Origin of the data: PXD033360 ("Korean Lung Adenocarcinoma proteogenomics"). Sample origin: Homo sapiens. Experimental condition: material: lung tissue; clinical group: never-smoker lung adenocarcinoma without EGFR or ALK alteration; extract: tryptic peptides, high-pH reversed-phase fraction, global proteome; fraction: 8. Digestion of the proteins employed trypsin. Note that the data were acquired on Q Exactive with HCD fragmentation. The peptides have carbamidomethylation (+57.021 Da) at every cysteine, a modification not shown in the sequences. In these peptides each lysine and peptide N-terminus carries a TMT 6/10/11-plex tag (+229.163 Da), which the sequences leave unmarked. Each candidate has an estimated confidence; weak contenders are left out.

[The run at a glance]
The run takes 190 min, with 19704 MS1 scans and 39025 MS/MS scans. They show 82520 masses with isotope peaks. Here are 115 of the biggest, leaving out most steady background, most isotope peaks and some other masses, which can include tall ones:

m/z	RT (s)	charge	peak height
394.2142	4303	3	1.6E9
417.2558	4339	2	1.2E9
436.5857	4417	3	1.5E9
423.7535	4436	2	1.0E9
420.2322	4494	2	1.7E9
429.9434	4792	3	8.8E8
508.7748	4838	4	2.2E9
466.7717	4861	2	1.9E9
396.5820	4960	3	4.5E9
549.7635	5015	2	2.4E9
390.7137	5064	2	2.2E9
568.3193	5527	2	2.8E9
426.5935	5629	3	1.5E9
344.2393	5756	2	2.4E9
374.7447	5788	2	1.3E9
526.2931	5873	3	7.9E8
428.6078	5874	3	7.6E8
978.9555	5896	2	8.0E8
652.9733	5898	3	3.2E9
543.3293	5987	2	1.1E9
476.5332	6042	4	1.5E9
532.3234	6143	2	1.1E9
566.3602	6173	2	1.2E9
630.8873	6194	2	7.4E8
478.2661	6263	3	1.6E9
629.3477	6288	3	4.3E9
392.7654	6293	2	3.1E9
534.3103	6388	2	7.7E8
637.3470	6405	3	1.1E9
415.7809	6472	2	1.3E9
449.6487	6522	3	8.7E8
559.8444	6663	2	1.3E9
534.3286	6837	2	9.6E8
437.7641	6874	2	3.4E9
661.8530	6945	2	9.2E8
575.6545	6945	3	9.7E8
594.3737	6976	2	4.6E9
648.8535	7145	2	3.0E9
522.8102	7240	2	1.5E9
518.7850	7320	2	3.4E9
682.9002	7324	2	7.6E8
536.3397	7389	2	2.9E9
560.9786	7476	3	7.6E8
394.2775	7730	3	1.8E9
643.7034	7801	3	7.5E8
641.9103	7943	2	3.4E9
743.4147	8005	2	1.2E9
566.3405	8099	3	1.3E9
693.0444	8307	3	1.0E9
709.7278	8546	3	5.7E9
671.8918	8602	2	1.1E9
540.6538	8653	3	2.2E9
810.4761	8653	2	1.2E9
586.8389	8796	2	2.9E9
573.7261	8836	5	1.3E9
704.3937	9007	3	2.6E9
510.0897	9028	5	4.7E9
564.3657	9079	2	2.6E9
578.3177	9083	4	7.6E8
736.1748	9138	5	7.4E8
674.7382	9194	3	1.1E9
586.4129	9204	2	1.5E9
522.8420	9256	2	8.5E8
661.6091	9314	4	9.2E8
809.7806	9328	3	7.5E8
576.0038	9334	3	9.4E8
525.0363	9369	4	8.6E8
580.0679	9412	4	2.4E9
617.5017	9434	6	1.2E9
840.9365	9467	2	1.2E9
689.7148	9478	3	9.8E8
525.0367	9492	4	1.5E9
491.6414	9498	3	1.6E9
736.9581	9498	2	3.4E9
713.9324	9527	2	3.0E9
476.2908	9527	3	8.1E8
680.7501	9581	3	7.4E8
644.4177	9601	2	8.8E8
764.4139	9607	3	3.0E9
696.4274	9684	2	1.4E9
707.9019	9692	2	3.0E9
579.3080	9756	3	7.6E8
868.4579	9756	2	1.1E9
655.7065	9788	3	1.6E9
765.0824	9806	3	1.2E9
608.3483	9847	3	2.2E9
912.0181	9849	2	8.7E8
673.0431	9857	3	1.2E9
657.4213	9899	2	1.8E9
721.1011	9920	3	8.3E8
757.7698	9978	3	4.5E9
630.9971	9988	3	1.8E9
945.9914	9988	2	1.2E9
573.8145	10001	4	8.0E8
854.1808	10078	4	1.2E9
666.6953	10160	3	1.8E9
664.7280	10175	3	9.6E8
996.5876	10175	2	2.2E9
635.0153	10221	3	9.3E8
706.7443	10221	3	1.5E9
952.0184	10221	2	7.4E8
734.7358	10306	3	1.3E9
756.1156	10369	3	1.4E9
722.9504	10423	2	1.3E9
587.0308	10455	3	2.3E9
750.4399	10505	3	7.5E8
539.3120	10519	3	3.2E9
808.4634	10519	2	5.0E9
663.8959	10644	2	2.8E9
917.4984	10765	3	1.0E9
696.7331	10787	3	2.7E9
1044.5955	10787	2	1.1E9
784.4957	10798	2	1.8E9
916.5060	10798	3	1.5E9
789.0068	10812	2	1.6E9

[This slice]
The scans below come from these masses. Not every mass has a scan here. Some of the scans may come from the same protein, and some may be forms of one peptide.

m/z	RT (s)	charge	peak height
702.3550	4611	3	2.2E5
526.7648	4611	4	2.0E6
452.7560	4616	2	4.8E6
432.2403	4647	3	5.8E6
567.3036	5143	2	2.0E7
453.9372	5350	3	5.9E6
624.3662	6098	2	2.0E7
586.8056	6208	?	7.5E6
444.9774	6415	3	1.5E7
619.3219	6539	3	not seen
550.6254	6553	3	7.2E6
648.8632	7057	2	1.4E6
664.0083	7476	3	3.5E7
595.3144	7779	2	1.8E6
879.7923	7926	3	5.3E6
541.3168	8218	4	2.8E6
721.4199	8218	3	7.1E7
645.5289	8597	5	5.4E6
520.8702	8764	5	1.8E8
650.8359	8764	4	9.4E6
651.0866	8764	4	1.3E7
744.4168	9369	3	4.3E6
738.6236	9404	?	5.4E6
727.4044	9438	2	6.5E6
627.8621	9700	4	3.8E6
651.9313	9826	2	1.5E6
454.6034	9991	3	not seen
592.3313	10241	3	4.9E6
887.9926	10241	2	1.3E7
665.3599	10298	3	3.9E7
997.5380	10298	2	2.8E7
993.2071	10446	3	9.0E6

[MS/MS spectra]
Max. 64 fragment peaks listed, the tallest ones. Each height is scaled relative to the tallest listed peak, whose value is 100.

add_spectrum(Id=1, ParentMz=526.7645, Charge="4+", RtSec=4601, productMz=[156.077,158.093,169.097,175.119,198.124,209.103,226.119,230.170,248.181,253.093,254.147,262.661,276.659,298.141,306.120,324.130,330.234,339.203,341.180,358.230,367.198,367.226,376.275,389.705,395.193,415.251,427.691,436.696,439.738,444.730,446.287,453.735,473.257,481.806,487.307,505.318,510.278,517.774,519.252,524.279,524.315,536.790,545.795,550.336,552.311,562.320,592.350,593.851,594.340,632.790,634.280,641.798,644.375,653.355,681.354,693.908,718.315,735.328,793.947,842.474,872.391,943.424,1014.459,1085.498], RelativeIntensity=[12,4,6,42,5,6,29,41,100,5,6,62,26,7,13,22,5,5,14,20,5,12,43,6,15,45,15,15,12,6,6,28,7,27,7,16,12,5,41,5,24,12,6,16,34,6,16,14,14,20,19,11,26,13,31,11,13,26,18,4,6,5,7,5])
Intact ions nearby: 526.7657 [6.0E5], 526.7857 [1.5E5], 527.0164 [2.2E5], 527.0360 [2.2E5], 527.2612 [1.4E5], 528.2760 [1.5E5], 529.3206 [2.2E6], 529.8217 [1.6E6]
Proposed peptides:
- QGHEPQLAAAHTDGASER	0.99
From: V-type proton ATPase 116 kDa subunit a 3 (TCIRG1, Q13488)
Peaks accounted for: 415.25 -> b_2; 175.12 -> y_1; 230.17 -> intact tag; 519.25 -> y_5; 552.31 -> b_3; 681.35 -> b_4; 226.12 -> internal-PQ; 453.74 -> b_6 2+; 276.66 -> b_3 2+; 735.33 -> y_7; 524.32 -> a_3; 324.13 -> internal-GHE; 358.23 -> b_1; 634.28 -> y_6; 436.70 -> y_8 2+; 427.69 -> y_8-H2O 2+; 341.18 -> b_4 2+; 306.12 -> internal-GHE-H2O; 653.36 -> a_4; 536.79 -> b_8-H2O 2+; 510.28 -> b_7 2+; 1014.46 -> y_10; 389.71 -> b_5 2+; 444.73 -> b_6-H2O 2+; 872.39 -> y_8; 209.10 -> internal-AH; 545.80 -> b_8 2+; 1085.50 -> y_11; 198.12 -> internal-PQ-CO; 943.42 -> y_9; 330.23 -> a_1; 339.20 -> internal-PQL; 158.09 -> y_1-NH3

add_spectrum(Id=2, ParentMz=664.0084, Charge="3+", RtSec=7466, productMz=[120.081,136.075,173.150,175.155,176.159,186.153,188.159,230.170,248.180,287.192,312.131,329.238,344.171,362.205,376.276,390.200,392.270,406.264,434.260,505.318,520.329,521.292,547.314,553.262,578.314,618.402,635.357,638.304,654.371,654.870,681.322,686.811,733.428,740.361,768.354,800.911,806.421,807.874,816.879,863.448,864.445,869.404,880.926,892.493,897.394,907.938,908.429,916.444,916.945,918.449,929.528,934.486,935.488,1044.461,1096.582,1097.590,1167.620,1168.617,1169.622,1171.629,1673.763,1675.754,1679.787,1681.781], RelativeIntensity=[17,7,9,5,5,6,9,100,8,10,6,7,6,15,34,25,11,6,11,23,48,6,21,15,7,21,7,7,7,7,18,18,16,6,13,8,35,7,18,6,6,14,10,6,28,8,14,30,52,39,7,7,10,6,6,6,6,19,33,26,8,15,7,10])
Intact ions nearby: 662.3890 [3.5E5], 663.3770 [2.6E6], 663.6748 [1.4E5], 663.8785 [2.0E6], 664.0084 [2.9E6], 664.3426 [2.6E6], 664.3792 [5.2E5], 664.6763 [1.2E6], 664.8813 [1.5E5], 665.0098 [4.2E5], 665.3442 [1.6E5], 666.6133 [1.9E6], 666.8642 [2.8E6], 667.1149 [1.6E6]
Proposed peptides:
- CYQSEFGRDLEK	0.99
From: Annexin A7 (ANXA7, P20073)
Peaks accounted for: 230.17 -> intact tag; 376.28 -> y_1; 897.39 -> b_5; 390.20 -> b_1; 505.32 -> y_2; 618.40 -> y_3; 547.31 -> y_7 2+; 681.32 -> b_3; 686.81 -> b_9 2+; 120.08 -> imm. F; 733.43 -> y_4; 553.26 -> b_2; 362.21 -> a_1; 869.40 -> a_5; 768.35 -> b_4; 800.91 -> y_11 2+; 136.08 -> imm. Y; 807.87 -> b_11 2+; 929.53 -> y_6-NH3; 740.36 -> a_4; 1044.46 -> b_6

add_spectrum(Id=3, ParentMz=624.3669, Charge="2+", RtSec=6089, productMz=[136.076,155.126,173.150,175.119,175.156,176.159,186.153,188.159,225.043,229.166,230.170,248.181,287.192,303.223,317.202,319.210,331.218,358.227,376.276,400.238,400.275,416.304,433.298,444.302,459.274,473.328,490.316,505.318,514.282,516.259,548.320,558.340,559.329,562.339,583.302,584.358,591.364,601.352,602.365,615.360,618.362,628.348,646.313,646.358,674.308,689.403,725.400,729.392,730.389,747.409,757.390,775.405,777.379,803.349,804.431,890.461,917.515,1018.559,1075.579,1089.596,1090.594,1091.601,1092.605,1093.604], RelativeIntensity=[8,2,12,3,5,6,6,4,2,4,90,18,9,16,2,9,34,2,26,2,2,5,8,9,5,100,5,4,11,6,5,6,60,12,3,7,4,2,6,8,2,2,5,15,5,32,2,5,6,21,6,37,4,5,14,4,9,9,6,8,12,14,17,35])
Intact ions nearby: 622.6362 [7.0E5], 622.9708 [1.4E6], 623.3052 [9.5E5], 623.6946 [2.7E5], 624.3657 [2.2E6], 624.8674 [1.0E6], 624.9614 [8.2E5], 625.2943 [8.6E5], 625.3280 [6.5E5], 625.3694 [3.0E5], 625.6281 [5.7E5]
Proposed peptides:
- TLDSEPK	0.99
From: Glutamine synthetase (GLUL, P15104)
Peaks accounted for: 473.33 -> y_2; 230.17 -> intact tag; 559.33 -> b_3; 775.41 -> b_5; 331.22 -> b_1; 689.40 -> y_4; 376.28 -> y_1; 747.41 -> a_5; 303.22 -> a_1; 646.36 -> b_4; 804.43 -> y_5; 917.52 -> y_6; 444.30 -> b_2; 615.36 -> parent-H2O 2+; 584.36 -> y_3-H2O; 602.37 -> y_3; 757.39 -> b_5-H2O; 416.30 -> a_2; 628.35 -> b_4-H2O; 618.36 -> a_4

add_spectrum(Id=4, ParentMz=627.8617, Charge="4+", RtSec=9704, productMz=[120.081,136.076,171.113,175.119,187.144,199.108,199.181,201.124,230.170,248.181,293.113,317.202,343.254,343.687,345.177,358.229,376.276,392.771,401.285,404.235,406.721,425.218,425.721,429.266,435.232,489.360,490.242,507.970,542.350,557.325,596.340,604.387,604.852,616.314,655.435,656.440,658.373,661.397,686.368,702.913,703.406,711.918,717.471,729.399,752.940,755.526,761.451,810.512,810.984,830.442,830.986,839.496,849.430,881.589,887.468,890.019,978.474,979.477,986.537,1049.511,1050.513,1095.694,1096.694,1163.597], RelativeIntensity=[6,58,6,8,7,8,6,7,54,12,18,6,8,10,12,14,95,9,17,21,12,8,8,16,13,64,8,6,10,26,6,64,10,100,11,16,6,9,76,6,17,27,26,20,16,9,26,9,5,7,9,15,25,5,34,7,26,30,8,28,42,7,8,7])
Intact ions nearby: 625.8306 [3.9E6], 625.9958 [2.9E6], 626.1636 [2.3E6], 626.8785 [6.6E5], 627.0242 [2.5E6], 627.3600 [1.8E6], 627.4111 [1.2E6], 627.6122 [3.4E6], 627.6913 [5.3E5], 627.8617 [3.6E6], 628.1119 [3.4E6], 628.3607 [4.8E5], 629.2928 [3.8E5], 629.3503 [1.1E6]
Proposed peptides:
- SSPDLTGVVTIYEDLRRK picked at isotope +1	0.99
From: Target of Myb1 membrane trafficking protein (TOM1, O60784)
Peaks accounted for: 616.31 -> b_4; 376.28 -> y_1; 136.08 -> imm. Y; 230.17 -> intact tag; 887.47 -> b_7; 711.92 -> y_9 2+; 761.45 -> y_10 2+; 404.24 -> b_2; 729.40 -> b_5; 293.11 -> internal-YE; 401.29 -> y_4 2+; 703.41 -> y_9-NH3 2+; 752.94 -> y_10-NH3 2+; 839.50 -> y_12 2+; 604.85 -> y_7 2+; 661.40 -> y_8 2+; 830.99 -> y_12-NH3 2+; 392.77 -> y_4-NH3 2+; 986.54 -> b_8; 201.12 -> internal-VT; 890.02 -> y_13 2+; 830.44 -> b_6; 317.20 -> b_1; 507.97 -> y_10 3+; 702.91 -> y_9-H2O 2+; 596.34 -> y_7-NH3 2+; 810.98 -> y_11 2+

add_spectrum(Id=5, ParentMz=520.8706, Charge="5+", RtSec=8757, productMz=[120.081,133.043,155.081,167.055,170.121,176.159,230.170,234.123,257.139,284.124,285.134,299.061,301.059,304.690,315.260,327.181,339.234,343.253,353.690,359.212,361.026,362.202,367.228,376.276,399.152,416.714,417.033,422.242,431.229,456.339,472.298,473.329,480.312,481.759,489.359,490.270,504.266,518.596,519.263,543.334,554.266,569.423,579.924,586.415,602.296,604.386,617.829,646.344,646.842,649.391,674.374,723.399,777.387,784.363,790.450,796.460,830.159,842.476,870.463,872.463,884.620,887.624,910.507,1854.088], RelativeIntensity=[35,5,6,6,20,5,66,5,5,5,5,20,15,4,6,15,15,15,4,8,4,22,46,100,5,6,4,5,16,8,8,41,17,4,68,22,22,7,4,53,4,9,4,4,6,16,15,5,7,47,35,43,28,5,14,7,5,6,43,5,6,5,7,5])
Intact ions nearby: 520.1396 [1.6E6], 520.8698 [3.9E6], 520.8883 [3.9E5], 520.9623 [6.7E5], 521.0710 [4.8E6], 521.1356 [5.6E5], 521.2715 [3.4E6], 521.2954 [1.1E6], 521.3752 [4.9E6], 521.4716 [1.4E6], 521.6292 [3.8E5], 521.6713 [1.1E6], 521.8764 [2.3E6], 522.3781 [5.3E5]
Proposed peptides:
- HLQDFHLNGFDHNFCLK	0.99
From: Galactose mutarotase (GALM, Q96C23)
Peaks accounted for: 376.28 -> y_1; 489.36 -> y_2; 230.17 -> intact tag; 649.39 -> y_3; 367.23 -> b_1; 870.46 -> b_5; 723.40 -> b_4; 120.08 -> imm. F; 777.39 -> b_11 2+; 362.20 -> b_4 2+; 504.27 -> b_6 2+; 480.31 -> b_2; 431.23 -> b_9 3+; 339.23 -> a_1; 617.83 -> b_8 2+; 796.46 -> y_4; 518.60 -> b_11 3+; 910.51 -> y_5; 646.84 -> b_9 2+ isotope; 602.30 -> b_13 3+; 842.48 -> a_5; 646.34 -> b_9 2+; 285.13 -> internal-FH; 257.14 -> internal-FH-CO; 133.04 -> imm. C(cam); 353.69 -> b_4-NH3 2+; 304.69 -> b_3 2+

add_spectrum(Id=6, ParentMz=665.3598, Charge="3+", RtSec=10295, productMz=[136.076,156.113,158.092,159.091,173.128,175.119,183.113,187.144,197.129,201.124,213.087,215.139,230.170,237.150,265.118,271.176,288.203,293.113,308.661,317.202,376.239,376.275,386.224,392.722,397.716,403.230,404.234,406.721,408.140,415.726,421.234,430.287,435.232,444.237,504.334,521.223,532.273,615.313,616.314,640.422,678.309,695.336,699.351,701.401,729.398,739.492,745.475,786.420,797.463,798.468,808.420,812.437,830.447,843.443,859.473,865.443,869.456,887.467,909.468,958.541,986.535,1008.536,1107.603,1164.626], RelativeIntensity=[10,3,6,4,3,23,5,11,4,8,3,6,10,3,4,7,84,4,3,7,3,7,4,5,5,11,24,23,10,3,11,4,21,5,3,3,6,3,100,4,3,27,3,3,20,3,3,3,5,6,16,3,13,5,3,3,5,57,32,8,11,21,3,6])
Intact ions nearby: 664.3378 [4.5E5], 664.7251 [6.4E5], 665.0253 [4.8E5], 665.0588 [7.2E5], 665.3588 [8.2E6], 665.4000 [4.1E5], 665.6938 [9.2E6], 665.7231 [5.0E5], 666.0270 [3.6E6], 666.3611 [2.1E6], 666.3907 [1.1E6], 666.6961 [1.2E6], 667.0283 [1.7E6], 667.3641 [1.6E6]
Proposed peptides:
- SSPDLTGVVTIYEDLR	0.99
From: Target of Myb1 membrane trafficking protein (TOM1, O60784)
Peaks accounted for: 616.31 -> b_4; 288.20 -> y_2; 887.47 -> b_7; 909.47 -> y_7; 695.34 -> y_5; 404.23 -> b_2; 175.12 -> y_1; 1008.54 -> y_8; 729.40 -> b_5; 808.42 -> y_6; 830.45 -> b_6; 187.14 -> internal-LT-CO; 986.54 -> b_8; 403.23 -> y_3; 230.17 -> intact tag; 136.08 -> imm. Y; 408.14 -> internal-YED; 201.12 -> internal-VT; 958.54 -> a_8; 271.18 -> y_2-NH3; 317.20 -> b_1; 158.09 -> y_1-NH3; 1164.63 -> y_10; 532.27 -> y_4; 215.14 -> internal-LT; 869.46 -> b_7-H2O; 183.11 -> internal-VT-H2O; 293.11 -> internal-YE; 197.13 -> internal-LT-H2O; 386.22 -> b_2-H2O; 265.12 -> internal-YE-CO; 213.09 -> internal-PD; 812.44 -> b_6-H2O; 521.22 -> internal-IYED; 678.31 -> y_5-NH3; 376.24 -> a_2; 1107.60 -> y_9; 701.40 -> a_5; 859.47 -> a_7; 173.13 -> internal-VT-CO

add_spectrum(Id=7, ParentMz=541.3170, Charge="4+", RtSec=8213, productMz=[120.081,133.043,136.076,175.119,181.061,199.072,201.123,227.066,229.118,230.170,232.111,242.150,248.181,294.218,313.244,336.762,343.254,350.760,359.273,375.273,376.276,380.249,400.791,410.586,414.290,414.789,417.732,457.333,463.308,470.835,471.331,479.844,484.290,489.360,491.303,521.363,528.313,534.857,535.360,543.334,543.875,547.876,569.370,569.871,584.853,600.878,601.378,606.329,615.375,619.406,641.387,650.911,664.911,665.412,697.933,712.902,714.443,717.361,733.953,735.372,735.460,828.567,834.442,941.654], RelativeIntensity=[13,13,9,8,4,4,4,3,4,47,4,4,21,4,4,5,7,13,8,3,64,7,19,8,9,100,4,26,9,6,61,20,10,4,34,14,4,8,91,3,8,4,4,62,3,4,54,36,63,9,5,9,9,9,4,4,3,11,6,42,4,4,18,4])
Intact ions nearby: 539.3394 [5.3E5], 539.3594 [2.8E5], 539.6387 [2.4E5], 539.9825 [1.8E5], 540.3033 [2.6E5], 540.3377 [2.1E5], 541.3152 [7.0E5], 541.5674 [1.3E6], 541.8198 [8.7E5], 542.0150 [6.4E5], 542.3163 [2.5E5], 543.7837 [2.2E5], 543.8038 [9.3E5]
Proposed peptides:
- KLQIQCVVEDDK	0.99
From: Elongation factor 1-beta (EEF1B2, P24534) (or a close relative)
Peaks accounted for: 414.79 -> b_3 2+; 535.36 -> b_5 2+; 376.28 -> y_1; 615.38 -> b_6 2+; 471.33 -> b_4 2+; 230.17 -> intact tag; 735.37 -> y_4; 606.33 -> y_3; 491.30 -> y_2; 834.44 -> y_5; 133.04 -> imm. C(cam); 350.76 -> b_2 2+; 717.36 -> y_4-H2O; 665.41 -> b_7 2+ isotope; 664.91 -> b_7 2+; 242.15 -> internal-LQ; 294.22 -> b_1 2+; 828.57 -> b_3; 941.65 -> b_4; 201.12 -> internal-VE-CO; 229.12 -> internal-VE; 714.44 -> b_8 2+

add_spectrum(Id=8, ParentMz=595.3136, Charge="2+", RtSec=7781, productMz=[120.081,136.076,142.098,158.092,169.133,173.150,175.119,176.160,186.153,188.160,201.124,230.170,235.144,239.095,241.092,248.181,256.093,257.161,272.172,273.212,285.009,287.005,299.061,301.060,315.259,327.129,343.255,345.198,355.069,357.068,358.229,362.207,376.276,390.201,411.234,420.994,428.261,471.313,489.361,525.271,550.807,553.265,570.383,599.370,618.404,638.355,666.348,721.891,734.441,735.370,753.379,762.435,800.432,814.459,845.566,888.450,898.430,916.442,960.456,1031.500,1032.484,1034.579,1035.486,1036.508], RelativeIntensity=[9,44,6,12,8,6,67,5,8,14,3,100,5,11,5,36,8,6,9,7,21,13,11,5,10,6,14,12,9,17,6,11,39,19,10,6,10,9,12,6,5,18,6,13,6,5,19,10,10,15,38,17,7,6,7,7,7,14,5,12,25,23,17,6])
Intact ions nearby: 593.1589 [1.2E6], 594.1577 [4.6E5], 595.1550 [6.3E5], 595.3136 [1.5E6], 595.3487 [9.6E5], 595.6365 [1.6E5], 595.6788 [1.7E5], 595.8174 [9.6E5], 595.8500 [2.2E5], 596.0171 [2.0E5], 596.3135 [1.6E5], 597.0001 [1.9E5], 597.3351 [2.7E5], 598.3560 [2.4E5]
Proposed peptides:
- CYLSYVR	0.99
From: Cleavage stimulation factor subunit 3 (CSTF3, Q12996)
Peaks accounted for: 230.17 -> intact tag; 175.12 -> y_1; 136.08 -> imm. Y; 753.38 -> b_4; 390.20 -> b_1; 666.35 -> b_3; 553.27 -> b_2; 735.37 -> b_4-H2O; 916.44 -> b_5; 158.09 -> y_1-NH3; 362.21 -> a_1; 800.43 -> y_6; 888.45 -> a_5; 898.43 -> b_5-H2O; 525.27 -> a_2; 257.16 -> y_2-NH3; 638.36 -> a_3

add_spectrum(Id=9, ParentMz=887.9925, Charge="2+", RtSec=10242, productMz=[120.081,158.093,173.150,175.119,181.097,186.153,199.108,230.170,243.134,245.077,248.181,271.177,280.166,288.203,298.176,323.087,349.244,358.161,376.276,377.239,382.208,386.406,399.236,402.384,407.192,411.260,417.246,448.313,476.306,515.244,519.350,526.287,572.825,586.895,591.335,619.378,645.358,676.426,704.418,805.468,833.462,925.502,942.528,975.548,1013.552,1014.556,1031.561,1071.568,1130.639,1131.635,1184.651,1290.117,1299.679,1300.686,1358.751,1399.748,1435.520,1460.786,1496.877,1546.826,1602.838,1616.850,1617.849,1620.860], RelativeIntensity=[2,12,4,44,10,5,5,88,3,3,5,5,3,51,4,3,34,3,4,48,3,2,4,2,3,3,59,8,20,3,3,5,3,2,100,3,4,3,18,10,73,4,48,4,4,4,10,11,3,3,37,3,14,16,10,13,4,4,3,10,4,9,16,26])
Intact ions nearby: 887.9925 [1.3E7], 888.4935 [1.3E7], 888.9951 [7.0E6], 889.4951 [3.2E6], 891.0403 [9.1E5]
Proposed peptides:
- FVDLEPTVIDEIR	0.99
From: Tubulin alpha-4A chain (TUBA4A, P68366)
Peaks accounted for: 591.34 -> b_3; 230.17 -> intact tag; 833.46 -> b_5; 417.25 -> y_3; 288.20 -> y_2; 942.53 -> y_8; 377.24 -> b_1; 175.12 -> y_1; 1184.65 -> y_10; 349.24 -> a_1; 476.31 -> b_2; 704.42 -> b_4; 1300.69 -> y_11 isotope; 1299.68 -> y_11; 158.09 -> y_1-NH3; 1071.57 -> y_9; 1358.75 -> b_10; 181.10 -> internal-PT-H2O; 805.47 -> a_5; 1031.56 -> b_7; 448.31 -> a_2; 271.18 -> y_2-NH3; 199.11 -> internal-PT; 526.29 -> internal-PTVID; 399.24 -> y_3-H2O; 645.36 -> y_5; 1014.56 -> b_7-H2O isotope; 1013.55 -> b_7-H2O; 298.18 -> internal-PTV; 925.50 -> y_8-NH3; 1131.64 -> b_8 isotope; 1130.64 -> b_8; 676.43 -> a_4; 515.24 -> y_4-NH3; 280.17 -> internal-PTV-H2O; 358.16 -> internal-DLE; 245.08 -> internal-DE; 411.26 -> internal-PTVI; 243.13 -> internal-LE; 120.08 -> imm. F

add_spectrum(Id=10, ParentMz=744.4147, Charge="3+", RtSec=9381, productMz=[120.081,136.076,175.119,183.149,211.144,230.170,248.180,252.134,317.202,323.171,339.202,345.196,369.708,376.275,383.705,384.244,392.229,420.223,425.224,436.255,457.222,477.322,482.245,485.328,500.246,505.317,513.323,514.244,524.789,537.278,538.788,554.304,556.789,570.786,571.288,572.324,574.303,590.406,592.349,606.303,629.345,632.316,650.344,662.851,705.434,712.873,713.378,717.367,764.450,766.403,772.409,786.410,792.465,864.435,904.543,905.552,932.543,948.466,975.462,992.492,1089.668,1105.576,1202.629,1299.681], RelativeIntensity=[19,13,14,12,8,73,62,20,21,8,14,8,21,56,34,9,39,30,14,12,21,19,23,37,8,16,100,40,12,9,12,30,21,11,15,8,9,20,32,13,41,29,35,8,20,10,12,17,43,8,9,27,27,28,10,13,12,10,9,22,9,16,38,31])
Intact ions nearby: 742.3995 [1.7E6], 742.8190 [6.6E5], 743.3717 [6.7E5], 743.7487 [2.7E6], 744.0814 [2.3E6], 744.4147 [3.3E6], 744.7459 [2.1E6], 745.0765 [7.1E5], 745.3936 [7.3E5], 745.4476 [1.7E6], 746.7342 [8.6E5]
Proposed peptides:
- SPVPPGPAPPLQFYPQGPR	0.90
From: Amine oxidase [copper-containing] 3 (AOC3, Q16853)
Peaks accounted for: 513.32 -> b_3; 230.17 -> intact tag; 764.45 -> b_6; 1202.63 -> y_10; 485.33 -> a_3; 650.34 -> y_11 2+; 1299.68 -> y_11; 420.22 -> internal-PPGPA; 554.30 -> y_5; 864.44 -> y_7; 992.49 -> y_8; 317.20 -> b_1; 252.13 -> internal-PPG; 120.08 -> imm. F; 717.37 -> y_6; 1105.58 -> y_9; 339.20 -> internal-PLQ; 175.12 -> y_1; 136.08 -> imm. Y; 932.54 -> b_8; 436.26 -> internal-PPLQ; 904.54 -> a_8; 975.46 -> y_8-NH3; 537.28 -> y_5-NH3; 323.17 -> internal-PGPA

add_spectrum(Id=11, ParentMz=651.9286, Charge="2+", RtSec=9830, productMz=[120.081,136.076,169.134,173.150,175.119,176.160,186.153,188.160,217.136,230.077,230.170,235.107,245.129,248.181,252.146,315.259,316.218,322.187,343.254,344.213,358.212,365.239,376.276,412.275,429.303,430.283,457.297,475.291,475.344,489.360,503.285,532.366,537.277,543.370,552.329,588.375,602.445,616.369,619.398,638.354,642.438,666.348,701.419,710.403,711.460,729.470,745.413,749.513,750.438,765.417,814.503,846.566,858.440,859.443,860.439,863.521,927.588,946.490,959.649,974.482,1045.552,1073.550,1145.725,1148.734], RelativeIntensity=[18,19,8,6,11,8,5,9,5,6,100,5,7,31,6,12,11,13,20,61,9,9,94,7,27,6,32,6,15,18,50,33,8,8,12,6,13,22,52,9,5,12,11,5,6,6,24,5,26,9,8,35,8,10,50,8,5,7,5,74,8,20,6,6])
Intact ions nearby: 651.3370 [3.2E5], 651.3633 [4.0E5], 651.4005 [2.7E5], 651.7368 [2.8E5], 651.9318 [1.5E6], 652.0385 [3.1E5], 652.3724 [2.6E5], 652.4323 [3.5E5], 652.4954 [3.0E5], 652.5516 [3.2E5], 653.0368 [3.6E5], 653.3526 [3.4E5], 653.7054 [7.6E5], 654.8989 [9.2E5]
Proposed peptides:
- NLPFLIK	0.35
- NLPFILK	0.30
- NLPFLLK	0.30
Mass alone cannot separate the I and L versions.
From: Protein PAT1 homolog 1 (PATL1, Q86TB9) (or a close relative)
Peaks accounted for (top candidate): 230.17 -> intact tag; 376.28 -> y_1; 344.21 -> b_1; 846.57 -> y_5; 457.30 -> b_2; 429.30 -> a_2; 120.08 -> imm. F; 489.36 -> y_2; 602.45 -> y_3; 316.22 -> a_1; 701.42 -> b_4; 358.21 -> internal-LPF; 814.50 -> b_5; 959.65 -> y_6; 749.51 -> y_4; 927.59 -> b_6

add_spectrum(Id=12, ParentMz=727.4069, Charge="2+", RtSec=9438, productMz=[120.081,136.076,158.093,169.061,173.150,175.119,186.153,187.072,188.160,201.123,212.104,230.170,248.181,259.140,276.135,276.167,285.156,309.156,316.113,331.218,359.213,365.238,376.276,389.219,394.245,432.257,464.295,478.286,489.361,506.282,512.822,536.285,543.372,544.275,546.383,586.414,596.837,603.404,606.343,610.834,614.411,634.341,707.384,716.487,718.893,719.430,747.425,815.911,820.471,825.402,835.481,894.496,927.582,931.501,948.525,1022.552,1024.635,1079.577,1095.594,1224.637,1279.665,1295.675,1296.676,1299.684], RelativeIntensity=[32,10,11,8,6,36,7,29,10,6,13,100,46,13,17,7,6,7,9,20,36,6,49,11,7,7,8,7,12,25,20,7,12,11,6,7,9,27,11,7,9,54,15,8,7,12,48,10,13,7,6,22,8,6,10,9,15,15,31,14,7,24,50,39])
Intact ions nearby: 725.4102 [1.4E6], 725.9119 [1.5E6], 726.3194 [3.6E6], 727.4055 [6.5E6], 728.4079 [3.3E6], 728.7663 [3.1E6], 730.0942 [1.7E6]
Proposed peptides:
- EFQLFQGVTR	0.99
From: tRNA (cytidine(32)/guanosine(34)-2'-O)-methyltransferase (FTSJ1, Q9UET6)
Peaks accounted for: 230.17 -> intact tag; 634.34 -> b_3; 747.43 -> b_4; 359.21 -> b_1; 175.12 -> y_1; 120.08 -> imm. F; 1095.59 -> y_9; 506.28 -> b_2; 894.50 -> b_5; 331.22 -> a_1; 1079.58 -> b_7; 707.38 -> y_6; 820.47 -> y_7; 259.14 -> y_2-NH3; 719.43 -> a_4; 606.34 -> a_3; 158.09 -> y_1-NH3; 389.22 -> internal-FQL; 948.53 -> y_8; 1022.55 -> b_6; 478.29 -> a_2; 718.89 -> parent-NH3 2+; 432.26 -> y_4; 276.17 -> y_2; 536.29 -> internal-FQLF; 285.16 -> internal-QGV; 931.50 -> y_8-NH3

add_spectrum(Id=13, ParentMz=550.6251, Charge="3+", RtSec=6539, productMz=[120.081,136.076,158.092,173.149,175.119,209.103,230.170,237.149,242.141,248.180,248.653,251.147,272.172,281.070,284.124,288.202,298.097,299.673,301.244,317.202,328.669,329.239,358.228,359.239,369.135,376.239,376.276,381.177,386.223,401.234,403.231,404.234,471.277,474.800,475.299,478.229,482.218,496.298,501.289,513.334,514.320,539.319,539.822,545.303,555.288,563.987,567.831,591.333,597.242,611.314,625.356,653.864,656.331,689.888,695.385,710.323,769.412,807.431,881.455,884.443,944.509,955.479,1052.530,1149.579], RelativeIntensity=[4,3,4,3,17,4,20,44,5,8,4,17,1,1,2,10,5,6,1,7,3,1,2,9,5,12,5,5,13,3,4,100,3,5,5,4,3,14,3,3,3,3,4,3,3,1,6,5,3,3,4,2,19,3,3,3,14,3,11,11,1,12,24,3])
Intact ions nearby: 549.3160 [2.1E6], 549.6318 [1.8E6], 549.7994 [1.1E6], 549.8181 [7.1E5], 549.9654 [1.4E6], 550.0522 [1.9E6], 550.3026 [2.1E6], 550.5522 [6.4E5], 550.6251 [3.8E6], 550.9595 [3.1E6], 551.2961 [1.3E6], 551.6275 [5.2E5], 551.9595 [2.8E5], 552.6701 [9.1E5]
Proposed peptides:
- SSPPPADLCHALR	0.99
From: Elongation factor 1-beta (EEF1B2, P24534)
Peaks accounted for: 404.23 -> b_2; 1052.53 -> y_9; 230.17 -> intact tag; 656.33 -> y_5; 175.12 -> y_1; 496.30 -> y_4; 769.41 -> y_6; 386.22 -> b_2-H2O; 376.24 -> a_2; 955.48 -> y_8; 881.46 -> b_7; 884.44 -> y_7; 288.20 -> y_2; 359.24 -> y_3; 317.20 -> b_1; 298.10 -> internal-CH; 381.18 -> internal-PPAD; 369.14 -> internal-CHA; 248.65 -> y_4 2+; 209.10 -> internal-HA; 158.09 -> y_1-NH3; 478.23 -> internal-PPPAD; 328.67 -> y_5 2+; 1149.58 -> y_10; 501.29 -> b_3; 482.22 -> internal-LCHA; 695.39 -> b_5; 284.12 -> internal-PAD

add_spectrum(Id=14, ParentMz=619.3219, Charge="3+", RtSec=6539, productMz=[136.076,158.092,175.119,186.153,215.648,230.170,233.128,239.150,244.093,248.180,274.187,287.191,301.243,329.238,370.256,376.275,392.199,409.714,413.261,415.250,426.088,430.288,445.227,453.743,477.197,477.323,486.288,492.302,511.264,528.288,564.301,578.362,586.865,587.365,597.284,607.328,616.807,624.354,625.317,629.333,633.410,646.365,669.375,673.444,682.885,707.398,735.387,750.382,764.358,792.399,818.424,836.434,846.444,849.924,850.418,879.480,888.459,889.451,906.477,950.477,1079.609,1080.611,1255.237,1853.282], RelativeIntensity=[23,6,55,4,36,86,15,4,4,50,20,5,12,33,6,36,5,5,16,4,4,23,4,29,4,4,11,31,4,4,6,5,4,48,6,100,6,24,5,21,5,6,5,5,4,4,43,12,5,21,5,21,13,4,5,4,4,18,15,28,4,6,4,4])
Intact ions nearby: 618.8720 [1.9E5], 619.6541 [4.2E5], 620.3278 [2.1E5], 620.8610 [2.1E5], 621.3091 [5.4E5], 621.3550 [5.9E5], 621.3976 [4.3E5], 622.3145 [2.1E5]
Proposed peptides:
- VYDQTNPYTDVRR	0.99
From: Ubiquitin carboxyl-terminal hydrolase 24 (USP24, Q9UPU5)
Peaks accounted for: 607.33 -> b_3; 230.17 -> intact tag; 175.12 -> y_1; 735.39 -> b_4; 215.65 -> y_3 2+; 329.24 -> b_1; 492.30 -> b_2; 453.74 -> y_7 2+; 950.48 -> b_6; 136.08 -> imm. Y; 430.29 -> y_3; 836.43 -> b_5; 792.40 -> y_6-NH3; 629.33 -> y_5-NH3; 889.45 -> y_7-NH3; 413.26 -> y_3-NH3; 906.48 -> y_7; 301.24 -> a_1; 646.37 -> y_5; 158.09 -> y_1-NH3; 616.81 -> y_10-NH3 2+; 818.42 -> b_5-H2O; 625.32 -> y_10 2+; 764.36 -> y_12 2+; 244.09 -> internal-DQ; 477.20 -> internal-PYTD; 888.46 -> y_7-H2O; 445.23 -> y_7-NH3 2+; 528.29 -> y_4-NH3

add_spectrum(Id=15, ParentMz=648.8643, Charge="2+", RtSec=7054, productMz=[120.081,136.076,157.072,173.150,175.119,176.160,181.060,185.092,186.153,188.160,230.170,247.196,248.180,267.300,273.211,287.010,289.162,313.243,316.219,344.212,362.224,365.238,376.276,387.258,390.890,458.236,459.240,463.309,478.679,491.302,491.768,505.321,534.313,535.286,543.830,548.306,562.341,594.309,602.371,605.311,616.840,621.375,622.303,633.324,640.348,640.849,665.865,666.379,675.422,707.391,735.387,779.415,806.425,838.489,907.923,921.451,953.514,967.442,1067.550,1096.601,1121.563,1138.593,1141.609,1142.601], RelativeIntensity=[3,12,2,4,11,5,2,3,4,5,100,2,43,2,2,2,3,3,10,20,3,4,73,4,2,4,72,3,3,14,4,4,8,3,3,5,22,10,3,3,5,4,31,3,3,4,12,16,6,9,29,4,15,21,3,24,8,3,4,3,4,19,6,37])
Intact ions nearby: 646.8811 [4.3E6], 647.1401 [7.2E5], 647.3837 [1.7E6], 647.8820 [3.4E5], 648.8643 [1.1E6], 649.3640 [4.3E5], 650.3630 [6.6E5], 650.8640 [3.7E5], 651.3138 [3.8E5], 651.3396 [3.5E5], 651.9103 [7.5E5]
Proposed peptides:
- NDYLADK	0.99
From: Elongation factor 1-beta (EEF1B2, P24534)
Peaks accounted for: 230.17 -> intact tag; 376.28 -> y_1; 459.24 -> b_2; 622.30 -> b_3; 735.39 -> b_4; 921.45 -> b_6; 562.34 -> y_3; 838.49 -> y_5; 344.21 -> b_1; 806.43 -> b_5; 491.30 -> y_2; 136.08 -> imm. Y; 316.22 -> a_1; 594.31 -> a_3; 707.39 -> a_4; 953.51 -> y_6; 675.42 -> y_4; 640.85 -> parent-NH3 2+ isotope; 640.35 -> parent-NH3 2+

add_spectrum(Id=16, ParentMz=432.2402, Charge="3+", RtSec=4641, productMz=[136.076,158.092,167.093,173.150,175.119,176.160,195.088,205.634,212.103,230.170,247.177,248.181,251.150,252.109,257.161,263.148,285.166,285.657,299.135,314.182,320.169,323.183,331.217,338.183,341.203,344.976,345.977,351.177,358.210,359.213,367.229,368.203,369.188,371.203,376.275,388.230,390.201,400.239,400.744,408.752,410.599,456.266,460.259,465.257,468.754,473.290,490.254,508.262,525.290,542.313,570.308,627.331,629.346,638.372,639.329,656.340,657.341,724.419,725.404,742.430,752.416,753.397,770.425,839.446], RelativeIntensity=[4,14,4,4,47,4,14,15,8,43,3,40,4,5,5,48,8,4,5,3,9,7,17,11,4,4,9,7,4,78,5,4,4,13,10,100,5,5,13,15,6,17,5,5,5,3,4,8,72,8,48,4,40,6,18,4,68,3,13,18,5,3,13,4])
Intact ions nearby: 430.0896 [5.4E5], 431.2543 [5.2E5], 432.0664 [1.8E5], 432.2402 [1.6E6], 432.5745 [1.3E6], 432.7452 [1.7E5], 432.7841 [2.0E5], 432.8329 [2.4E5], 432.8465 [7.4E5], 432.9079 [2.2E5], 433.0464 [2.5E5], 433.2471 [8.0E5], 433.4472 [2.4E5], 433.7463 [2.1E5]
Proposed peptides:
- EPNSLHGGVR	0.99
From: Galactose mutarotase (GALM, Q96C23)
Peaks accounted for: 388.23 -> y_4; 359.21 -> b_1; 525.29 -> y_5; 657.34 -> b_4; 263.15 -> y_5 2+; 570.31 -> b_3; 175.12 -> y_1; 230.17 -> intact tag; 629.35 -> a_4; 639.33 -> b_4-H2O; 742.43 -> a_5; 456.27 -> b_2; 331.22 -> a_1; 158.09 -> y_1-NH3; 195.09 -> internal-HG; 371.20 -> y_4-NH3; 725.40 -> y_7; 770.43 -> b_5; 338.18 -> internal-SLH; 320.17 -> internal-SLH-H2O; 542.31 -> a_3; 508.26 -> y_5-NH3; 212.10 -> internal-PN; 351.18 -> internal-HGGV; 638.37 -> y_6; 752.42 -> b_5-H2O; 468.75 -> y_9 2+; 257.16 -> y_2-NH3; 252.11 -> internal-HGG; 299.14 -> internal-PNS; 167.09 -> internal-HG-CO; 839.45 -> y_8; 251.15 -> internal-LH; 314.18 -> y_3-NH3; 753.40 -> b_5-NH3

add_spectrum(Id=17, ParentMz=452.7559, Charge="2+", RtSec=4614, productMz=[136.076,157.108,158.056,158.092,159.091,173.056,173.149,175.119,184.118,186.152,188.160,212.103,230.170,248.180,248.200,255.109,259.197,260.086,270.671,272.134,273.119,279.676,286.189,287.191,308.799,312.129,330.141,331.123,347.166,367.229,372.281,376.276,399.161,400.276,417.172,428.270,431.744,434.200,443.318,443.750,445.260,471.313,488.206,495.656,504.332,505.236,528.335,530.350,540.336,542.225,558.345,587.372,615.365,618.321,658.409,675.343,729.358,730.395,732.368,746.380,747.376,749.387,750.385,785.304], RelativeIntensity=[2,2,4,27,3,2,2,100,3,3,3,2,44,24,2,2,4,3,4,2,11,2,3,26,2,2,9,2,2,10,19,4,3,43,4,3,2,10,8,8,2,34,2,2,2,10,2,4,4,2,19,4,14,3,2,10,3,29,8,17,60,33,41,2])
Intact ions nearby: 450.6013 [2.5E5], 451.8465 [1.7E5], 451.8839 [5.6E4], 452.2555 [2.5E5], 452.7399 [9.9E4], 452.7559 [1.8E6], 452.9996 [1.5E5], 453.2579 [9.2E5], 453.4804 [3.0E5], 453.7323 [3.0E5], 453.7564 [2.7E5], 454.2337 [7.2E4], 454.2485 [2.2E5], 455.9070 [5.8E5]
Proposed peptides:
- GLASGDR	0.99
From: Nuclear receptor corepressor 2 (NCOR2, Q9Y618) (or a close relative)
Peaks accounted for: 175.12 -> y_1; 230.17 -> intact tag; 400.28 -> b_2; 471.31 -> b_3; 730.40 -> b_6; 158.09 -> y_1-NH3; 287.19 -> b_1; 558.35 -> b_4; 372.28 -> a_2; 615.37 -> b_5; 273.12 -> y_2-NH3; 434.20 -> y_4; 505.24 -> y_5; 330.14 -> y_3-NH3; 443.75 -> parent-H2O 2+; 443.32 -> a_3; 417.17 -> y_4-NH3; 540.34 -> b_4-H2O; 587.37 -> a_5; 259.20 -> a_1; 530.35 -> a_4; 618.32 -> y_6; 260.09 -> internal-SGD; 347.17 -> y_3; 272.13 -> y_2-H2O; 157.11 -> y_1-H2O; 488.21 -> y_5-NH3; 173.06 -> internal-GD; 331.12 -> internal-ASGD

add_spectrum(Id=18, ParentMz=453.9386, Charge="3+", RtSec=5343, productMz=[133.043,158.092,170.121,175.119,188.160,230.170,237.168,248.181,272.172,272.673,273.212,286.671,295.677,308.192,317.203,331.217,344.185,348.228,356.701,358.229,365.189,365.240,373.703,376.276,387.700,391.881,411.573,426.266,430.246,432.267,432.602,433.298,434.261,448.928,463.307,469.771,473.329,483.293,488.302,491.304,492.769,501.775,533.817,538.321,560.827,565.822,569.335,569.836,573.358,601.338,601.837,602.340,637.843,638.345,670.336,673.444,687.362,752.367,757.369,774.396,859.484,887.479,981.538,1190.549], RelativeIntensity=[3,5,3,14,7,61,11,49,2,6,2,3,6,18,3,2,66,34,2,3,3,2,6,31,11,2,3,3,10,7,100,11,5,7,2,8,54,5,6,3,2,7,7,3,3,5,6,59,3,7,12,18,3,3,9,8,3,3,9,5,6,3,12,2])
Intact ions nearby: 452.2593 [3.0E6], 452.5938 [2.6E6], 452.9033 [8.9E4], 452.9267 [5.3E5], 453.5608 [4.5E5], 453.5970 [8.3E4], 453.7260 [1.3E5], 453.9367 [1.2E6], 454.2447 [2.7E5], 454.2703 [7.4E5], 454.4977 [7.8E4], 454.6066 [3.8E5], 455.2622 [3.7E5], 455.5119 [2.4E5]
Proposed peptides:
- GREDSLPK	0.99
From: Nuclear receptor corepressor 2 (NCOR2, Q9Y618)
Peaks accounted for: 344.19 -> b_4 2+; 230.17 -> intact tag; 473.33 -> y_2; 376.28 -> y_1; 387.70 -> b_5 2+; 237.17 -> y_2 2+; 757.37 -> b_5-NH3; 670.34 -> b_4-NH3; 673.44 -> y_4; 859.48 -> a_6; 774.40 -> b_5; 887.48 -> b_6; 426.27 -> b_2-NH3; 286.67 -> b_3 2+; 687.36 -> b_4; 492.77 -> b_7 2+

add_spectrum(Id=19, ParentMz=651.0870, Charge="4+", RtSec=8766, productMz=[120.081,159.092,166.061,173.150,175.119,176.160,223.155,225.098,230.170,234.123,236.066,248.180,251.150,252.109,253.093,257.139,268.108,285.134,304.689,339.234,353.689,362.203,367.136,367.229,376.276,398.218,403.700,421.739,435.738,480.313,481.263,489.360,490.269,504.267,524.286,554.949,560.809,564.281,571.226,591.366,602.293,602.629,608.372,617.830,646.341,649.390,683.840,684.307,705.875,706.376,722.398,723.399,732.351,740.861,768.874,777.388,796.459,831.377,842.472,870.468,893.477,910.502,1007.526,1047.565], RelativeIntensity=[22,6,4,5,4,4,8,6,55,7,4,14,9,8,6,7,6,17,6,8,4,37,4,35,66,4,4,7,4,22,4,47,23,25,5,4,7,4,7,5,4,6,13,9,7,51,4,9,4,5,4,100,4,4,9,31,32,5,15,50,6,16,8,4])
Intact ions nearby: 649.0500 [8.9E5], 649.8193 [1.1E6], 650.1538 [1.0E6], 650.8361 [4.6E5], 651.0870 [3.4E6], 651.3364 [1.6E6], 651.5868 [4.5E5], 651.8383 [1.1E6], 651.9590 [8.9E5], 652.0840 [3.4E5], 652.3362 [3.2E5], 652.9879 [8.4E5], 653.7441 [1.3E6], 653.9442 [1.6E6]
Proposed peptides:
- HLQDFHLNGFDHNFCLK picked at isotope +1	0.99
From: Galactose mutarotase (GALM, Q96C23)
Peaks accounted for: 723.40 -> b_4; 376.28 -> y_1; 230.17 -> intact tag; 649.39 -> y_3; 870.47 -> b_5; 489.36 -> y_2; 362.20 -> b_4 2+; 367.23 -> b_1; 796.46 -> y_4; 777.39 -> b_11 2+; 504.27 -> b_6 2+; 120.08 -> imm. F; 480.31 -> b_2; 285.13 -> internal-FH; 910.50 -> y_5; 842.47 -> a_5; 608.37 -> b_3; 251.15 -> internal-HL; 768.87 -> b_11-NH3 2+; 617.83 -> b_8 2+; 339.23 -> a_1; 252.11 -> internal-HN; 1007.53 -> b_6; 223.16 -> internal-HL-CO; 560.81 -> b_7 2+; 257.14 -> internal-FH-CO; 646.34 -> b_9 2+; 253.09 -> internal-DH; 304.69 -> b_3 2+; 893.48 -> y_5-NH3; 225.10 -> internal-DH-CO; 602.63 -> b_13 3+ isotope; 706.38 -> b_4-NH3; 524.29 -> y_6 2+; 732.35 -> y_10-NH3 2+; 435.74 -> b_5 2+; 353.69 -> b_4-NH3 2+; 683.84 -> y_9 2+; 398.22 -> internal-FHL; 602.29 -> b_13 3+; 1047.57 -> y_6; 564.28 -> b_12 3+; 367.14 -> internal-DHN; 740.86 -> y_10 2+

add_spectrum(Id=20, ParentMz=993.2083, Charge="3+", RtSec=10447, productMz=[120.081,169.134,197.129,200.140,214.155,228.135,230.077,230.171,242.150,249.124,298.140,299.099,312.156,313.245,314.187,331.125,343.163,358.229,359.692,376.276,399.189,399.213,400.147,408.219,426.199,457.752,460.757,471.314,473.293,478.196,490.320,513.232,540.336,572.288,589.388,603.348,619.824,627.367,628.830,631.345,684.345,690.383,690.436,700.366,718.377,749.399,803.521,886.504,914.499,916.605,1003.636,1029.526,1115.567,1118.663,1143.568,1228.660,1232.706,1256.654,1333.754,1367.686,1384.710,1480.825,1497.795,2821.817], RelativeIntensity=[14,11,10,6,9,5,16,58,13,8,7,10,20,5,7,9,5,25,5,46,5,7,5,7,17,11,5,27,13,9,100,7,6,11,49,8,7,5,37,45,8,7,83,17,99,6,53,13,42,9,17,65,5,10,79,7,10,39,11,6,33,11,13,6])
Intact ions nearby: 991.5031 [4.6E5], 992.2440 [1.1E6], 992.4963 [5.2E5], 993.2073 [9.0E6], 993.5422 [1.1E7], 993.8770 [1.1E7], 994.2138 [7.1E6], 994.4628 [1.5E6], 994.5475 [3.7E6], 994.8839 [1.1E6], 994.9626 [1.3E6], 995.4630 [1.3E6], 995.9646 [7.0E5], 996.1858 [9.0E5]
Proposed peptides:
- QLCSPVDNIQIFTNDSLLTVNK	0.99
From: Ubiquitin carboxyl-terminal hydrolase 24 (USP24, Q9UPU5)
Peaks accounted for: 490.32 -> y_2; 718.38 -> b_4; 690.44 -> y_4; 1143.57 -> b_8; 1029.53 -> b_7; 230.17 -> intact tag; 803.52 -> y_5; 589.39 -> y_3; 376.28 -> y_1; 631.35 -> b_3; 914.50 -> b_6; 1256.65 -> b_9; 1384.71 -> b_10; 471.31 -> b_2; 358.23 -> b_1; 312.16 -> internal-PVD; 700.37 -> b_4-H2O; 1003.64 -> y_7; 426.20 -> internal-PVDN; 230.08 -> internal-DN; 120.08 -> imm. F; 886.50 -> a_6; 1497.80 -> b_11; 473.29 -> y_2-NH3; 242.15 -> internal-IQ; 1333.75 -> y_10; 1480.83 -> y_11; 169.13 -> internal-PV-CO; 1118.66 -> y_8; 1232.71 -> y_9; 197.13 -> internal-PV; 916.61 -> y_6; 478.20 -> internal-FTND; 331.13 -> internal-TND; 214.16 -> internal-IQ-CO; 603.35 -> a_3; 249.12 -> internal-FT; 1228.66 -> a_9; 690.38 -> a_4; 200.14 -> internal-NI-CO; 1367.69 -> b_10-NH3; 343.16 -> internal-DNI; 1115.57 -> a_8; 399.19 -> internal-SPVD; 228.14 -> internal-NI

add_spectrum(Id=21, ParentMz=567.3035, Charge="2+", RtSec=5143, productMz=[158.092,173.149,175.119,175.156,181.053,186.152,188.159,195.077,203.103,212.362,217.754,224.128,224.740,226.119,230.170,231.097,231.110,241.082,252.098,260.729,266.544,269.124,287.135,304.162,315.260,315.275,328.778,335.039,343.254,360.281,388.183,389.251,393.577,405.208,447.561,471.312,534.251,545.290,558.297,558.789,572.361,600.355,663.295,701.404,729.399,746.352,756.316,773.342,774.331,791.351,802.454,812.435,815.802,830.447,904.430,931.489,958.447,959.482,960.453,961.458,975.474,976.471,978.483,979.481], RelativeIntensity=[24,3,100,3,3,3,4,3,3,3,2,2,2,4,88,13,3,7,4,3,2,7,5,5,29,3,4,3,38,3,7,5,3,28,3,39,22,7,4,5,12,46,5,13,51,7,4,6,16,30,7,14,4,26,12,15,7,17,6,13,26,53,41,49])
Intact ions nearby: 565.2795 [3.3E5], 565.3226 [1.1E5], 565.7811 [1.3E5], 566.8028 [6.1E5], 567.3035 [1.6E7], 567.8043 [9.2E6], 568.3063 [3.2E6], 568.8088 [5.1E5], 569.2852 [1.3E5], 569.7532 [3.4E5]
Proposed peptides:
- IQEETER	0.99
From: V-type proton ATPase 116 kDa subunit a 3 (TCIRG1, Q13488)
Peaks accounted for: 175.12 -> y_1; 230.17 -> intact tag; 729.40 -> b_4; 600.36 -> b_3; 471.31 -> b_2; 343.25 -> b_1; 791.35 -> y_6; 315.26 -> a_1; 405.21 -> y_3; 830.45 -> b_5; 158.09 -> y_1-NH3; 534.25 -> y_4; 959.48 -> b_6; 774.33 -> y_6-NH3; 931.49 -> a_6; 812.44 -> b_5-H2O; 231.10 -> internal-ET; 701.40 -> a_4; 572.36 -> a_3; 802.45 -> a_5; 388.18 -> y_3-NH3; 773.34 -> y_6-H2O; 287.14 -> y_2-NH3; 304.16 -> y_2; 558.79 -> parent-NH3 2+; 663.30 -> y_5; 558.30 -> parent-H2O 2+; 203.10 -> internal-ET-CO

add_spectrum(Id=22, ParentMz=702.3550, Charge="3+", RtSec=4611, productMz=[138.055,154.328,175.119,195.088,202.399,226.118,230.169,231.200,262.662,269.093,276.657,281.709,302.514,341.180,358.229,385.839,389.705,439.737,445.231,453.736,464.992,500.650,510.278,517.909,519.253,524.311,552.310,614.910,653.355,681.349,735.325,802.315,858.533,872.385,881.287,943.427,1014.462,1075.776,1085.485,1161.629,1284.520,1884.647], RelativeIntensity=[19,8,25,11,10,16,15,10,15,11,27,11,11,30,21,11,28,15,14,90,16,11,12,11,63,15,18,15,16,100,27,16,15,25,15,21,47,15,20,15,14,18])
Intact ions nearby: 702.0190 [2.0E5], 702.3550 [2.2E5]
Proposed peptides:
- QGHEPQLAAAHTDGASER picked at isotope +1	0.90
From: V-type proton ATPase 116 kDa subunit a 3 (TCIRG1, Q13488)
Peaks accounted for: 681.35 -> b_4; 453.74 -> b_6 2+; 519.25 -> y_5; 1014.46 -> y_10; 341.18 -> b_4 2+; 389.71 -> b_5 2+; 735.33 -> y_7; 276.66 -> b_3 2+; 872.39 -> y_8; 175.12 -> y_1; 943.43 -> y_9; 358.23 -> b_1; 1085.49 -> y_11; 552.31 -> b_3; 653.36 -> a_4; 226.12 -> internal-PQ; 1161.63 -> b_9; 230.17 -> intact tag; 524.31 -> a_3; 510.28 -> b_7 2+; 195.09 -> internal-GH

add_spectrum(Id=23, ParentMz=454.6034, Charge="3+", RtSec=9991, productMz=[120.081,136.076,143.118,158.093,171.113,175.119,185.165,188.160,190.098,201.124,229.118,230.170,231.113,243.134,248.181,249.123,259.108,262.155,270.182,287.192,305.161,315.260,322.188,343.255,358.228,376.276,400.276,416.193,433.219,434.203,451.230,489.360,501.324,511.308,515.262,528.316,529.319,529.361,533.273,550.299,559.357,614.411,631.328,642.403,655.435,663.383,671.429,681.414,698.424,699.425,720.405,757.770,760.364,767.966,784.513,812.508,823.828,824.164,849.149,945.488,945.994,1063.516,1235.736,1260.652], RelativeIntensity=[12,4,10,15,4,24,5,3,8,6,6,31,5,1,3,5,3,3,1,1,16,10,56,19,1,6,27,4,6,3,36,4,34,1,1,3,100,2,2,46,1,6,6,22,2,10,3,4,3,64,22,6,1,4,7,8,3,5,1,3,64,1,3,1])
Proposed peptides:
- LGELGLVEFR	0.99
From: V-type proton ATPase 116 kDa subunit a 3 (TCIRG1, Q13488)
Peaks accounted for: 529.32 -> b_3; 699.43 -> b_5; 322.19 -> y_2; 550.30 -> y_4; 451.23 -> y_3; 501.32 -> a_3; 230.17 -> intact tag; 400.28 -> b_2; 175.12 -> y_1; 720.41 -> y_6; 642.40 -> b_4; 343.26 -> b_1; 305.16 -> y_2-NH3; 158.09 -> y_1-NH3; 120.08 -> imm. F; 143.12 -> internal-LG-CO; 315.26 -> a_1; 663.38 -> y_5; 812.51 -> b_6; 784.51 -> a_6; 614.41 -> a_4; 229.12 -> internal-VE; 433.22 -> y_3-H2O; 201.12 -> internal-VE-CO; 681.41 -> b_5-H2O; 171.11 -> internal-LG; 434.20 -> y_3-NH3; 671.43 -> a_5; 533.27 -> y_4-NH3; 270.18 -> internal-GLV; 243.13 -> internal-EL; 511.31 -> b_3-H2O

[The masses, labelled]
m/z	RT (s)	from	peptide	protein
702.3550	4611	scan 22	QGHEPQLAAAHTDGASER picked at isotope +1	TCIRG1
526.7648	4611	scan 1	QGHEPQLAAAHTDGASER	TCIRG1
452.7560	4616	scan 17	GLASGDR	NCOR2 (or a close relative)
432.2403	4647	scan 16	EPNSLHGGVR	GALM
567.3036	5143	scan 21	IQEETER	TCIRG1
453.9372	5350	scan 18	GREDSLPK	NCOR2
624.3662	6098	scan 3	TLDSEPK	GLUL
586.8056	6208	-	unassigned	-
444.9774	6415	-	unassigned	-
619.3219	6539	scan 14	VYDQTNPYTDVRR	USP24
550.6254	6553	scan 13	SSPPPADLCHALR	EEF1B2
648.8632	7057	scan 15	NDYLADK	EEF1B2
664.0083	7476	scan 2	CYQSEFGRDLEK	ANXA7
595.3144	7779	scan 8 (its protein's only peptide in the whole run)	CYLSYVR	CSTF3 (rests on one peptide)
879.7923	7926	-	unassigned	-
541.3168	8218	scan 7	KLQIQCVVEDDK	EEF1B2 (or a close relative)
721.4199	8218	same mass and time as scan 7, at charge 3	KLQIQCVVEDDK	EEF1B2 (or a close relative)
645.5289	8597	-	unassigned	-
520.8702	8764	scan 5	HLQDFHLNGFDHNFCLK	GALM
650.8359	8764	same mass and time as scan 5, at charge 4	HLQDFHLNGFDHNFCLK	GALM
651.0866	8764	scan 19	HLQDFHLNGFDHNFCLK picked at isotope +1	GALM
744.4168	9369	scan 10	SPVPPGPAPPLQFYPQGPR	AOC3
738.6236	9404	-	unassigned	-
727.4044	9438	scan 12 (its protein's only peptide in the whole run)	EFQLFQGVTR	FTSJ1 (rests on one peptide)
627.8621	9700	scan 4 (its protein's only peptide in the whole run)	SSPDLTGVVTIYEDLRRK picked at isotope +1	TOM1 (rests on one peptide)
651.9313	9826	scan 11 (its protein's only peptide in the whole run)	NLPFLIK (I or L uncertain)	PATL1 (or a close relative) (rests on one peptide)
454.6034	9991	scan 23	LGELGLVEFR	TCIRG1
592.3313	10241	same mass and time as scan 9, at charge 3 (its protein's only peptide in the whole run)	FVDLEPTVIDEIR	TUBA4A (rests on one peptide)
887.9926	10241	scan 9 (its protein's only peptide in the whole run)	FVDLEPTVIDEIR	TUBA4A (rests on one peptide)
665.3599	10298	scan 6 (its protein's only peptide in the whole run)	SSPDLTGVVTIYEDLR	TOM1 (rests on one peptide)
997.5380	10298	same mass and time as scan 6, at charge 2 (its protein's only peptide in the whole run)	SSPDLTGVVTIYEDLR	TOM1 (rests on one peptide)
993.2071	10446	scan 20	QLCSPVDNIQIFTNDSLLTVNK	USP24

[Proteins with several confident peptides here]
- Scans 1, 21, 22 and 23: 3 peptides of V-type proton ATPase 116 kDa subunit a 3 (TCIRG1, Q13488). These scans cover residues 29-38, 97-103 and 134-151 of its 830 residues.
- Scans 4 and 6: 2 peptides of Target of Myb1 membrane trafficking protein (TOM1, O60784). These scans cover residues 130-147 of its 492 residues.
- Scans 5, 16 and 19: 2 peptides of Galactose mutarotase (GALM, Q96C23). These scans cover residues 102-111 and 233-249 of its 342 residues.
- Scans 7, 13 and 15: 3 peptides of Elongation factor 1-beta (EEF1B2, P24534). These scans cover residues 16-22, 42-54 and 186-197 of its 225 residues. 1 of the peptides could also come from a close relative.
- Scans 14 and 20: 2 peptides of Ubiquitin carboxyl-terminal hydrolase 24 (USP24, Q9UPU5). These scans cover residues 993-1014 and 2017-2029 of its 2620 residues.
- Scans 17 and 18: 2 peptides of Nuclear receptor corepressor 2 (NCOR2, Q9Y618). These scans cover residues 1258-1265 and 2417-2423 of its 2514 residues. 1 of the peptides could also come from a close relative.